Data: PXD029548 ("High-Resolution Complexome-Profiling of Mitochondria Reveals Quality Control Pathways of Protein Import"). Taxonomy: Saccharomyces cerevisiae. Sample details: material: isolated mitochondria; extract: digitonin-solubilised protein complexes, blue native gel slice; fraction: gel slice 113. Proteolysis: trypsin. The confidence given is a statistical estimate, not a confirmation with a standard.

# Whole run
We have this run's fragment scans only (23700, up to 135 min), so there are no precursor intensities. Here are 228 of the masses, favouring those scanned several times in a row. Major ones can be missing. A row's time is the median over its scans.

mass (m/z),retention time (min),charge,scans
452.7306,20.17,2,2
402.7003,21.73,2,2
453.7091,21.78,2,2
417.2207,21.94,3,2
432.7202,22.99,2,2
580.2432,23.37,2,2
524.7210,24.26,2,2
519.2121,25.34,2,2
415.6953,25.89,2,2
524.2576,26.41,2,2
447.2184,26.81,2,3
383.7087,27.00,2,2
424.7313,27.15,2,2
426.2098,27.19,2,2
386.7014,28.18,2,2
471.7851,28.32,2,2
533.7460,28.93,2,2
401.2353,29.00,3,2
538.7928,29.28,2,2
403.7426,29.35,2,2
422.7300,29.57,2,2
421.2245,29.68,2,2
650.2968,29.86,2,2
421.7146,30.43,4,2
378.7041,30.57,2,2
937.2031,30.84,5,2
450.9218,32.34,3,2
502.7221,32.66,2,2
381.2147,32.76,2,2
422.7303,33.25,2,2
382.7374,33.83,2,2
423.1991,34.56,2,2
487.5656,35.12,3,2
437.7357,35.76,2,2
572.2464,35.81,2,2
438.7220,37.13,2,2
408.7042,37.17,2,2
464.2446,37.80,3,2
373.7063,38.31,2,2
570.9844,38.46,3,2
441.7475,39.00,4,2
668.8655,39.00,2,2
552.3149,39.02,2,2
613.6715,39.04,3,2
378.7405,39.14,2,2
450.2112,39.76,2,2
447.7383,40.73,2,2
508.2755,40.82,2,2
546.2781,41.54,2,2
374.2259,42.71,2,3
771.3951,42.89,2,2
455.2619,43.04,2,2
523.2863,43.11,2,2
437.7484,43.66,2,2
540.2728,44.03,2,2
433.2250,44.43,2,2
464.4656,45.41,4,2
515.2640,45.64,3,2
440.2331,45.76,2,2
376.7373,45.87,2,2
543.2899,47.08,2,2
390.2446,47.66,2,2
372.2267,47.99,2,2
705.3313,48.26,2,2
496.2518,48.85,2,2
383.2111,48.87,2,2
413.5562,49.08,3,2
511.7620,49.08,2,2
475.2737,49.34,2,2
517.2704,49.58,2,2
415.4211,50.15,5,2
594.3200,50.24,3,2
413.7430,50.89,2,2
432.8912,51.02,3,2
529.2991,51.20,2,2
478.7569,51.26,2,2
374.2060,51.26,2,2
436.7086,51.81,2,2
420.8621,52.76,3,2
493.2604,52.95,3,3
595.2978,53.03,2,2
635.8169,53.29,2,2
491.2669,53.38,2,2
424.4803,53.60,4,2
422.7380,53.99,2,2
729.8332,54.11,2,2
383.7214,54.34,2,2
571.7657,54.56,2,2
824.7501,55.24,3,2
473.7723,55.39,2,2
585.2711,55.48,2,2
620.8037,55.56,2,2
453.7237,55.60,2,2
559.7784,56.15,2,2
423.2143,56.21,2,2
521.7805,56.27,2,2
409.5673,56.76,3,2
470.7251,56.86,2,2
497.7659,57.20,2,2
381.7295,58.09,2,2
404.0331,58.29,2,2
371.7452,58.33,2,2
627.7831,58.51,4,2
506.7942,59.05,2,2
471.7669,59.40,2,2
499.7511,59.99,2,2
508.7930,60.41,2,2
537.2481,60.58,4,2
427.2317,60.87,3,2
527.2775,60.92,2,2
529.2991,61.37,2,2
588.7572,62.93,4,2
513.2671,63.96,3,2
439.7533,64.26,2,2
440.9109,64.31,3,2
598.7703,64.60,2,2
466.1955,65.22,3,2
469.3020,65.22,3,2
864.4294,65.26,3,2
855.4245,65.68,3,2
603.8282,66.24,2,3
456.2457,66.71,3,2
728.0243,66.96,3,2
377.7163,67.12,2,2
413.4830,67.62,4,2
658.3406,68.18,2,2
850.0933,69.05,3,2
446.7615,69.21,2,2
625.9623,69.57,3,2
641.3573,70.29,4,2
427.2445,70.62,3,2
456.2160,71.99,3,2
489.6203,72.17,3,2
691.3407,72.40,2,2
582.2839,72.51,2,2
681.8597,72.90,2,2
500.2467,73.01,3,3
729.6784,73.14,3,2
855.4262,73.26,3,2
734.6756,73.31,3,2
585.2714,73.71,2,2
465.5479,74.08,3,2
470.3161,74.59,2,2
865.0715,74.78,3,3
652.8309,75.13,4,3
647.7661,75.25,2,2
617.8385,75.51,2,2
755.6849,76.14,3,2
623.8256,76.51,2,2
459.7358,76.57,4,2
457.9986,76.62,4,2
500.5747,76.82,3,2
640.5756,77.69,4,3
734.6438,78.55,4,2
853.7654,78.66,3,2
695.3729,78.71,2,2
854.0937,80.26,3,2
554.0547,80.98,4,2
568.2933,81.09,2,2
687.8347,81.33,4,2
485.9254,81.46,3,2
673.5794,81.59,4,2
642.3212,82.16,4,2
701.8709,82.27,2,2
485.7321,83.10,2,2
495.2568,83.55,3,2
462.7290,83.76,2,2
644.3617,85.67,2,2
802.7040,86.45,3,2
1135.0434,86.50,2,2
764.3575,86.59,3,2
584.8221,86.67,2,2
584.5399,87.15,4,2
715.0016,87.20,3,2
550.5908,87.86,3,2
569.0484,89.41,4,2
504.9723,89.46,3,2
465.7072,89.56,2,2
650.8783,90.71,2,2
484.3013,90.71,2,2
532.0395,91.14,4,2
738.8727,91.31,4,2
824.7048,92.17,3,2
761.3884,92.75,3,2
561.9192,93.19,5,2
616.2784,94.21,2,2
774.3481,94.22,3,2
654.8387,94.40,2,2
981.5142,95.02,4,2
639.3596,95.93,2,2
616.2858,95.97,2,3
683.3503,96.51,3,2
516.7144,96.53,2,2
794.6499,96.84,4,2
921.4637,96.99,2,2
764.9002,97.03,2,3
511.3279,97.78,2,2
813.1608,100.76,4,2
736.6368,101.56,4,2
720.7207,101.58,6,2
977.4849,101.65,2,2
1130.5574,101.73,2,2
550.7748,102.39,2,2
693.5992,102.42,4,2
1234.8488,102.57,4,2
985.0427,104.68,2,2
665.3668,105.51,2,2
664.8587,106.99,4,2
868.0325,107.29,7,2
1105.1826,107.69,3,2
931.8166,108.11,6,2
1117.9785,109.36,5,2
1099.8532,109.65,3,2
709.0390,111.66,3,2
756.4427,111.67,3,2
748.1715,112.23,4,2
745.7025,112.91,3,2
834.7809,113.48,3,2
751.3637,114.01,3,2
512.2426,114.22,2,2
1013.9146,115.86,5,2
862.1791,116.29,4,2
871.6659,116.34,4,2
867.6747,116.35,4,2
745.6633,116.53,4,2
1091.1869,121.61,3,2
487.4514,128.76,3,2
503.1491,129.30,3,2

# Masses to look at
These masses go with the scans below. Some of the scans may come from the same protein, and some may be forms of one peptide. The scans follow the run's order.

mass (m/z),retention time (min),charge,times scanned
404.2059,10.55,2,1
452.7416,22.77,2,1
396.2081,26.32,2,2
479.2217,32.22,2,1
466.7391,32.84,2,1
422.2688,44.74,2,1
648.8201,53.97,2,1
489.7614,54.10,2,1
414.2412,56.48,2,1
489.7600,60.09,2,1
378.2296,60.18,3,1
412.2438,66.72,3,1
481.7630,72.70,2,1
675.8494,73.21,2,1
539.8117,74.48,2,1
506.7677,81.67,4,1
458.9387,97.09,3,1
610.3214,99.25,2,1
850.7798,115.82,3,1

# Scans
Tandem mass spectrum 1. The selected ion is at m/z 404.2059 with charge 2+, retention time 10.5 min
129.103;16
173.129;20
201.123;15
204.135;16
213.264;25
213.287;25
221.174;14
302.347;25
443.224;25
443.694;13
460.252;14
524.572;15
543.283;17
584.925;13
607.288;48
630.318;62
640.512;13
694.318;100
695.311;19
Fragment annotation: y2 +GK at 204.135, y4 +QQ at 460.252, y5 +M[+15.9949] at 607.288, y6 +S at 694.318, b2 +LS at 201.123, y1-H2O at 129.103, y4-NH3 at 443.224, y6-CH4SO at 630.318, a2 at 173.129
Putative peptide: LSM[+15.9949]QQGK (0.99)
Protein: Mitochondrial import receptor subunit TOM20 (TOM20, P35180)

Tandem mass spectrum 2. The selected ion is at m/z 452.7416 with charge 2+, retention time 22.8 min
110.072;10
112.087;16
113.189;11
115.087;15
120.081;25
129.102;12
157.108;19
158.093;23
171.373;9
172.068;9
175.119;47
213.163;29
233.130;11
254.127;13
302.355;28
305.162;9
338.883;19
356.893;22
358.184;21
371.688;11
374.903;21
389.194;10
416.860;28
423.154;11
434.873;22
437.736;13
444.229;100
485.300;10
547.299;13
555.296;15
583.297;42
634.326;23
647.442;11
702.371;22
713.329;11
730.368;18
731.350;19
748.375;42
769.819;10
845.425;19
Fragment annotation: y1 +R at 175.119, y4 +PQF at 547.299, y5 +S at 634.326, y6 +N at 748.375, b3 +RNS at 358.184, b5 +PQ at 583.297, b6 +F at 730.368, y1-H2O at 157.108, y1-NH3 at 158.093, y2-NH3 at 305.162, y6-NH3 at 731.350, b2-NH3 at 254.127, a6 at 702.371, parent-NH3^2+ at 444.229, imm(R-NH3) at 112.087, imm(F) at 120.081
Putative peptide: RNSPQFR (0.99)
Protein: Mitochondrial import receptor subunit TOM20 (TOM20, P35180)

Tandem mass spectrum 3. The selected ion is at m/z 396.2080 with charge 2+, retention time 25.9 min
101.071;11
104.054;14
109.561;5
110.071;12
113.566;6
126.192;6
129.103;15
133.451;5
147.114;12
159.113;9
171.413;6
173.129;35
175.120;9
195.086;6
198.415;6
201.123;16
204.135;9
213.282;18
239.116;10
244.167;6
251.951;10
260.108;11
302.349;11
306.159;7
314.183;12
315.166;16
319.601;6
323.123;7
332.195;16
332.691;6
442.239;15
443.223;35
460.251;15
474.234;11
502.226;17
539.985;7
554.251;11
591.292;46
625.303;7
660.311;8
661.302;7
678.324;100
Relative to scan 1, the neutral mass is about 16.00 Da lighter. Shared peaks include that scan's b2, y2 and y4. Moved by the same mass: scan 1's y5 to 591.292, y6 to 678.324.
Fragment annotation: y1 +K at 147.114, y2 +G at 204.135, y3 +Q at 332.195, y4 +Q at 460.251, y5 +M at 591.292, y6 +S at 678.324, b2 +LS at 201.123, y1-H2O at 129.103, y3-H2O at 314.183, y3-NH3 at 315.166, y4-H2O at 442.239, y4-NH3 at 443.223, y6-H2O at 660.311, y6-NH3 at 661.302, a2 at 173.129, MQ internal at 260.108, imm(Q) at 101.071, imm(M) at 104.054
Putative peptide: LSMQQGK (0.99)
Protein: Mitochondrial import receptor subunit TOM20 (TOM20, P35180)

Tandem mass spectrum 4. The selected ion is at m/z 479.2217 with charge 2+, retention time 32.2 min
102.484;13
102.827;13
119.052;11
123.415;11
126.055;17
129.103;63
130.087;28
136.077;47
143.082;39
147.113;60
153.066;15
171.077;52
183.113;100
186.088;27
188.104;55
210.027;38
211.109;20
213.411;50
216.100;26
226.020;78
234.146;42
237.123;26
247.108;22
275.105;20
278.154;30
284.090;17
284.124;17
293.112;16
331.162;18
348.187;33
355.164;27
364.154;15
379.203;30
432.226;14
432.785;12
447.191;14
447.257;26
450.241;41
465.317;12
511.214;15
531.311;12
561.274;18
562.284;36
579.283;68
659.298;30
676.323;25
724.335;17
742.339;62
Fragment annotation: y1 +K at 147.113, y2 +M at 278.154, y3 +T at 379.203, y4 +A at 450.241, y5 +E at 579.283, y6 +Y at 742.339, b2 +NT at 216.100, y1-H2O at 129.103, y1-NH3 at 130.087, y4-H2O at 432.226, y5-H2O at 561.274, y6-H2O at 724.335, a2 at 188.104, YEA internal at 364.154, imm(Y) at 136.077
Putative peptide: NTYEATMK (0.99)
Protein: [Pyruvate dehydrogenase (acetyl-transferring)] kinase 2, mitochondrial (PKP2, P53170)

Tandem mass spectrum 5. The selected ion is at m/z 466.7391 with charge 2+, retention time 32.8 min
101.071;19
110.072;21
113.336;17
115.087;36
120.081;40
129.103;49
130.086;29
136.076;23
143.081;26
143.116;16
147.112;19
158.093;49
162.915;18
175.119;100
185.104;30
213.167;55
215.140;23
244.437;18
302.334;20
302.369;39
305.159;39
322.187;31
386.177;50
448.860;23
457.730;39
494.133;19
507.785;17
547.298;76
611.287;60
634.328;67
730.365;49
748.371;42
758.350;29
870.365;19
Relative to scan 2, this peptide measures about 28.00 Da heavier. Shared peaks include that scan's y1, y4, y5 and y6. Moved by the same mass: that scan's b3 to 386.177, b5 to 611.287, b6 to 758.350.
Fragment annotation: y1 +R at 175.119, y2 +F at 322.187, y4 +PQ at 547.298, y5 +S at 634.328, y6 +N at 748.371, b1 +[+27.9949]-R at 185.104, b3 +NS at 386.177, b5 +PQ at 611.287, b6 +F at 758.350, y1-NH3 at 158.093, y2-NH3 at 305.159, y6-H2O at 730.365, parent-H2O^2+ at 457.730, imm(Q) at 101.071, imm(F) at 120.081
Putative peptide: [+27.9949]-RNSPQFR (0.90)
Protein: Mitochondrial import receptor subunit TOM20 (TOM20, P35180)

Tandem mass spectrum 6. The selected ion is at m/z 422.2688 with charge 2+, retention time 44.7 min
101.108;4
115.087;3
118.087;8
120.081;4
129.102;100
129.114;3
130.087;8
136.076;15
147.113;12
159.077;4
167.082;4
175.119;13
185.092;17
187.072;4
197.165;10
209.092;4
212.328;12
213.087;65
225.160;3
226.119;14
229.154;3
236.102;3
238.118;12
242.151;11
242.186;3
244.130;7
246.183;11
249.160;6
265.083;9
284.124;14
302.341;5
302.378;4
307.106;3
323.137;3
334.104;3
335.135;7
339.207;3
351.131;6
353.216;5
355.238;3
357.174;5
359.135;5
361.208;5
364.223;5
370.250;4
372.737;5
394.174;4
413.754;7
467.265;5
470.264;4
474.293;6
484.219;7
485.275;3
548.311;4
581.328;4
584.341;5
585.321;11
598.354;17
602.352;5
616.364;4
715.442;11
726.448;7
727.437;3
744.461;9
Fragment annotation: y1 +V at 118.087, y2 +K at 246.183, y3 +D at 361.208, y4 +L at 474.293, y5 +Q at 602.352, y6 +L at 715.442, b2 +KL at 242.186, b3 +Q at 370.250, b5 +LD at 598.354, b6 +K at 726.448, y2-NH3 at 229.154, y5-H2O at 584.341, y5-NH3 at 585.321, b2-NH3 at 225.160, b3-NH3 at 353.216, b5-NH3 at 581.328, a1 at 101.108, parent-NH3^2+ at 413.754, LQLD internal at 470.264, QLDK internal at 485.275
Putative peptide: KLQLDKV (0.99)
Protein: [Pyruvate dehydrogenase (acetyl-transferring)] kinase 2, mitochondrial (PKP2, P53170)

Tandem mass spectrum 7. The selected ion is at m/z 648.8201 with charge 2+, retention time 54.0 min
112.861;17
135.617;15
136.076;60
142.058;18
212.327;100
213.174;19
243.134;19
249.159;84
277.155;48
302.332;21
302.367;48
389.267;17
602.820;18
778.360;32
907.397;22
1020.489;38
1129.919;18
Fragment annotation: y7 at 778.360, y8 +E at 907.397, y9 +L at 1020.489, b2 +YL at 277.155, a2 at 249.159, LE internal at 243.134, imm(Y) at 136.076
Putative peptide: YLLEASEESQK (0.90)
Protein: [Pyruvate dehydrogenase (acetyl-transferring)] kinase 2, mitochondrial (PKP2, P53170)

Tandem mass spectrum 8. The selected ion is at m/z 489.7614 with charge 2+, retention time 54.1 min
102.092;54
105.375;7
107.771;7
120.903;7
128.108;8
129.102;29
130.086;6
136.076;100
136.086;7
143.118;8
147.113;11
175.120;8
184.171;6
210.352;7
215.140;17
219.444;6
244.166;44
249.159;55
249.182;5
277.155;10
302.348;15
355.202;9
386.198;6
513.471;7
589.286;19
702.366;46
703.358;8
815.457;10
Fragment annotation: y1 +K at 147.113, y2 +P at 244.166, y5 +SEE at 589.286, y6 +L at 702.366, y7 +L at 815.457, b2 +YL at 277.155, y1-H2O at 129.102, y1-NH3 at 130.086, y3-H2O at 355.202, a2 at 249.159, imm(Y) at 136.076
Putative peptide: YLLSEEPK (0.99)
Protein: 3-hydroxy-3-methylglutaryl-coenzyme A reductase 2 (HMG2, P12684)

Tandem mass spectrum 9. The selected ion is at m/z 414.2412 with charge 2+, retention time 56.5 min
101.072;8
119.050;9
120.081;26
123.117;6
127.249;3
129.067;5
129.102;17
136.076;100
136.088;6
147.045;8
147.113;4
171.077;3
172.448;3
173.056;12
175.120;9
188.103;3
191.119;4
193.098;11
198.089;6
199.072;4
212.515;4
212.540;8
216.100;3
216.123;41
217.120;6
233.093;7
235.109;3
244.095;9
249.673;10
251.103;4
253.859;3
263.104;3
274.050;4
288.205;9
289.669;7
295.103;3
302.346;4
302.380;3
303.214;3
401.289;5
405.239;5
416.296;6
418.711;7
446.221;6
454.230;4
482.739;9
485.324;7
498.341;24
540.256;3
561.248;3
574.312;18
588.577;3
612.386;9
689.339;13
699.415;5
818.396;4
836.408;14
Fragment annotation: y1 +R at 175.120, y2 +L at 288.205, y3 +I at 401.289, y4 +P at 498.341, y4^2+ at 249.673, y5 +N at 612.386, y6 +S at 699.415, b2 +QS at 216.100, b2-H2O at 198.089, b2-NH3 at 199.072, a1 at 101.072, a2 at 188.103, parent-H2O^2+ at 405.239
Putative peptide: QSNPILR (0.99)
Protein: Mitochondrial import receptor subunit TOM20 (TOM20, P35180)

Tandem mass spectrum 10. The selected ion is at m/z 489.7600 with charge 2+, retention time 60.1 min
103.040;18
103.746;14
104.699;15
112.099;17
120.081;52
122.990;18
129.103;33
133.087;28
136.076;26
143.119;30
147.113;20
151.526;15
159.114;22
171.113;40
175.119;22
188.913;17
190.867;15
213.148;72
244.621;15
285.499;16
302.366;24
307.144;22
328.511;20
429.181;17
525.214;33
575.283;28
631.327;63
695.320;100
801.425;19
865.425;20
Fragment annotation: y1 +K at 147.113, y2 +C[+57.0215] at 307.144, y4 +AM[+15.9949] at 525.214, y6 +GL at 695.320, y8 +GI at 865.425, b2 +LG at 171.113, y1-H2O at 129.103, y6-CH4SO at 631.327, y8-CH4SO at 801.425, a2 at 143.119
Putative peptide: LGIGLAM[+15.9949]C[+57.0215]K (0.99)
Protein: [Pyruvate dehydrogenase (acetyl-transferring)] kinase 2, mitochondrial (PKP2, P53170)

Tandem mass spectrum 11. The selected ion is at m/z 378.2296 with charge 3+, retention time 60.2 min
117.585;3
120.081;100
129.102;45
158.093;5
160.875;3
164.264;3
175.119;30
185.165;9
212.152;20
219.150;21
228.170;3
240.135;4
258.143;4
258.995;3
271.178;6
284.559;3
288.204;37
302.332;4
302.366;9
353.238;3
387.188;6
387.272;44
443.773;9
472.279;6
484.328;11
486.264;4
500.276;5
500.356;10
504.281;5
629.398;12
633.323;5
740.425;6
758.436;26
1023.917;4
Fragment annotation: y1 +R at 175.119, y2 +I at 288.204, y3 +V at 387.272, y4 +L at 500.356, y5 +E at 629.398, y6 +E at 758.436, y7^2+ +K at 443.773, b4 at 504.281, b5 +E at 633.323, y1-NH3 at 158.093, y2-NH3 at 271.178, y6-H2O at 740.425, b4-H2O at 486.264, a2 at 219.150, VK internal at 228.170, KE-H2O internal at 240.135, KE internal at 258.143, KEE internal at 387.188, imm(F) at 120.081
Putative peptide: FVKEELVIR (0.99)
Protein: [Pyruvate dehydrogenase (acetyl-transferring)] kinase 2, mitochondrial (PKP2, P53170)

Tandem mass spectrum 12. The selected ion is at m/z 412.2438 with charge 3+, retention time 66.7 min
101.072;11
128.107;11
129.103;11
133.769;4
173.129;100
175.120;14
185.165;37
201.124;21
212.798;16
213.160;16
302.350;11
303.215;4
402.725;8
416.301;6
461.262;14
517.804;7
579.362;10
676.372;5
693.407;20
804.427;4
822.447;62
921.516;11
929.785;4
Fragment annotation: y1 +R at 175.120, y2 +K at 303.215, y3 +L at 416.301, y4 +Y at 579.362, y5 +N at 693.407, y6 +E at 822.447, y7 +V at 921.516, y7^2+ at 461.262, y8^2+ +L at 517.804, b2 +TV at 201.124, y5-NH3 at 676.372, y6-H2O^2+ at 402.725, a2 at 173.129, VL-CO internal at 185.165, VL internal at 213.160
Putative peptide: TVLVENYLKR (0.99)
Protein: [Pyruvate dehydrogenase (acetyl-transferring)] kinase 2, mitochondrial (PKP2, P53170)

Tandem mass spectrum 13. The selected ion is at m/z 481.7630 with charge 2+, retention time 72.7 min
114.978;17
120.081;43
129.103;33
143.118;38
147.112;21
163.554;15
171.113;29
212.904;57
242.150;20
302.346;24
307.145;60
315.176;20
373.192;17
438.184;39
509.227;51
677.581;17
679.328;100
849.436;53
Compared with scan 10, the neutral mass is about 15.99 Da lighter. Recurring here: that scan's b2, y1 and y2. Shifted by that mass: scan 10's y4 to 509.227, y6 to 679.328, y8 to 849.436.
Fragment annotation: y1 +K at 147.112, y2 +C[+57.0215] at 307.145, y3 +M at 438.184, y4 +A at 509.227, y6 +GL at 679.328, y8 +GI at 849.436, b2 +LG at 171.113, y1-H2O at 129.103, a2 at 143.118, GLA internal at 242.150, GLAM internal at 373.192
Putative peptide: LGIGLAMC[+57.0215]K (0.99)
Protein: [Pyruvate dehydrogenase (acetyl-transferring)] kinase 2, mitochondrial (PKP2, P53170)

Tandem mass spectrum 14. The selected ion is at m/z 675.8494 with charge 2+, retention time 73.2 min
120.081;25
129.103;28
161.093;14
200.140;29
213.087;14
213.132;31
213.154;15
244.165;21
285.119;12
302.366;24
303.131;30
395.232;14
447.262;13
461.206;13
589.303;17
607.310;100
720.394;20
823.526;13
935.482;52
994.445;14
Fragment annotation: y3 +FTK at 395.232, y5 +PD at 607.310, y6 +I at 720.394, y8 +SQ at 935.482, b3 +TSN at 303.131, y1-H2O at 129.103, y5-H2O at 589.303, b3-H2O at 285.119, a2 at 161.093, PD internal at 213.087, PDFT internal at 461.206, imm(F) at 120.081
Putative peptide: TSNISQIPDFTK (0.90)
Protein: [Pyruvate dehydrogenase (acetyl-transferring)] kinase 2, mitochondrial (PKP2, P53170)

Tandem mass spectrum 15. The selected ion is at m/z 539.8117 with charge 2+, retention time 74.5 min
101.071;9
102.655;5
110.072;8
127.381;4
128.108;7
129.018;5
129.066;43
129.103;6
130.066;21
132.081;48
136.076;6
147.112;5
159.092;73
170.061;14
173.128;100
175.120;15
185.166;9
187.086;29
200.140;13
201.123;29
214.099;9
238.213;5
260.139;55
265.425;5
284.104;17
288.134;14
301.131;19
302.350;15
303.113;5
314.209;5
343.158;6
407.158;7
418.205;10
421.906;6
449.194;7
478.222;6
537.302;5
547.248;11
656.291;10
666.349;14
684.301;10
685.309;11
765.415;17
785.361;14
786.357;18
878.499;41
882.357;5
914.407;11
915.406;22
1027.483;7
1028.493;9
Compared with scan 12, this peptide measures about 156.10 Da lighter. Recurring here: that scan's b2. Moved by the same mass: that scan's y2 to 147.112 (y1 here), y5 to 537.302 (y4 here), y6 to 666.349 (y5 here), y7 to 765.415 (y6 here).
Fragment annotation: y1 +K at 147.112, y4 +NYL at 537.302, y5 +E at 666.349, y6 +V at 765.415, y7 +L at 878.499, b2 +TV at 201.123, b3 +L at 314.209, y1-H2O at 129.103, a2 at 173.128, ENY internal at 407.158, imm(Y) at 136.076
Putative peptide: TVLVENYLK (0.99)
Protein: [Pyruvate dehydrogenase (acetyl-transferring)] kinase 2, mitochondrial (PKP2, P53170)

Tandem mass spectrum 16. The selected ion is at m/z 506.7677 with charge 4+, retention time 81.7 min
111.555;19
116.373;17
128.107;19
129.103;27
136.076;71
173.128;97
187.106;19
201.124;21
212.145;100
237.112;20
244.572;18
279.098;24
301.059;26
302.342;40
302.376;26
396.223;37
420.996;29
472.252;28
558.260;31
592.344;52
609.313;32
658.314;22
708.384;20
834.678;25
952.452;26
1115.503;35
Fragment annotation: y4 at 472.252, y5 +H at 609.313, y6 +V at 708.384, y8 +DE at 952.452, y9 +Y at 1115.503, y9^2+ at 558.260, y11^2+ +SI at 658.314, y1-H2O at 129.103, b6-H2O at 592.344, PGLQ internal at 396.223, imm(Y) at 136.076
Putative peptide: LPGLQTVSIYDEVHSHTK (0.90)
Protein: [Pyruvate dehydrogenase (acetyl-transferring)] kinase 2, mitochondrial (PKP2, P53170)

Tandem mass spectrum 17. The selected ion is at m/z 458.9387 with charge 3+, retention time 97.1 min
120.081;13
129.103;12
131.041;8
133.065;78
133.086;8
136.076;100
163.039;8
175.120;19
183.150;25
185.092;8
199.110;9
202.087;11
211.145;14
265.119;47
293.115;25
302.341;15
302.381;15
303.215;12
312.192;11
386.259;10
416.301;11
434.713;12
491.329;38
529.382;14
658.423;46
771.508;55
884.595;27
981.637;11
Fragment annotation: y1 +R at 175.120, y2 +K at 303.215, y3 +L at 416.301, y4 +L at 529.382, y5 +E at 658.423, y6 +I at 771.508, y6^2+ at 386.259, y7 +L at 884.595, y8 +P at 981.637, y8^2+ at 491.329, b2 +YE at 293.115, a2 at 265.119, PL-CO internal at 183.150, TP internal at 199.110, PL internal at 211.145, TPL internal at 312.192, imm(Y) at 136.076
Putative peptide: YETPLIELLKR (0.99)
Protein: [Pyruvate dehydrogenase (acetyl-transferring)] kinase 2, mitochondrial (PKP2, P53170)

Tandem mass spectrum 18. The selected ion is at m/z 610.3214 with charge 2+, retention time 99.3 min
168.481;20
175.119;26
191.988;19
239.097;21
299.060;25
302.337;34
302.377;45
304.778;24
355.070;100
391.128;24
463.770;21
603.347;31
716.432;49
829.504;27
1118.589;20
Fragment annotation: y1 +R at 175.119, y5 at 603.347, y6 +L at 716.432, y7 +L at 829.504, b3 +M[+15.9949]DQ at 391.128
Putative peptide: M[+15.9949]DQLLSDLLR (0.90)
Protein: [Pyruvate dehydrogenase (acetyl-transferring)] kinase 2, mitochondrial (PKP2, P53170)

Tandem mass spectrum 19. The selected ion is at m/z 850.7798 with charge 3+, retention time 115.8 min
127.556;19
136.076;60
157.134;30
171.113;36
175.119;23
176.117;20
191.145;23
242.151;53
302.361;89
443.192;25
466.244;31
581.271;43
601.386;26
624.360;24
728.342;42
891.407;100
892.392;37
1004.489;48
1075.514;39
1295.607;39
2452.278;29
Fragment annotation: y1 +R at 175.119, y3 +YQ at 466.244, y4 +D at 581.271, y5 +F at 728.342, y6 +Y at 891.407, y7 +I at 1004.489, y8 +A at 1075.514, y10 +GY at 1295.607, b2 +GL at 171.113, b3 +A at 242.151, imm(Y) at 136.076
Putative peptide: GLAITTAIAALSATGYAIYFDYQR (0.90)
Protein: Mitochondrial import receptor subunit TOM20 (TOM20, P35180)

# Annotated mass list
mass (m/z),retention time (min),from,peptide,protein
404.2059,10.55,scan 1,LSM[+15.9949]QQGK,TOM20
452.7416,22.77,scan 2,RNSPQFR,TOM20
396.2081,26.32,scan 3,LSMQQGK,TOM20
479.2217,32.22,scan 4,NTYEATMK,PKP2
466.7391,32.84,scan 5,[+27.9949]-RNSPQFR,TOM20
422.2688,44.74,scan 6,KLQLDKV,PKP2
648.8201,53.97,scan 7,YLLEASEESQK,PKP2
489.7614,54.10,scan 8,YLLSEEPK,HMG2
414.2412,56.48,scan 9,QSNPILR,TOM20
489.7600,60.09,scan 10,LGIGLAM[+15.9949]C[+57.0215]K,PKP2
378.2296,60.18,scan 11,FVKEELVIR,PKP2
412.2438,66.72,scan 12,TVLVENYLKR,PKP2
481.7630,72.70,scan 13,LGIGLAMC[+57.0215]K,PKP2
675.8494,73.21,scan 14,TSNISQIPDFTK,PKP2
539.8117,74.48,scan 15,TVLVENYLK,PKP2
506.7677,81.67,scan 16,LPGLQTVSIYDEVHSHTK,PKP2
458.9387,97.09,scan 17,YETPLIELLKR,PKP2
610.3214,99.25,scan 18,M[+15.9949]DQLLSDLLR,PKP2
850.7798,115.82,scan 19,GLAITTAIAALSATGYAIYFDYQR,TOM20

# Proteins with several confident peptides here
- Scans 1, 2, 3, 5, 9 and 19: 4 peptides of Mitochondrial import receptor subunit TOM20 (TOM20, P35180). These scans cover residues 3-40 and 103-109 of its 183 residues.
- Scans 4, 6, 7, 10, 11, 12, 13, 14, 15, 16, 17 and 18: 11 peptides of [Pyruvate dehydrogenase (acetyl-transferring)] kinase 2, mitochondrial (PKP2, P53170). These scans cover residues 17-28, 66-75, 106-114, 201-210, 252-262, 304-311, 373-390, 426-436, 442-450 and 485-491 of its 491 residues.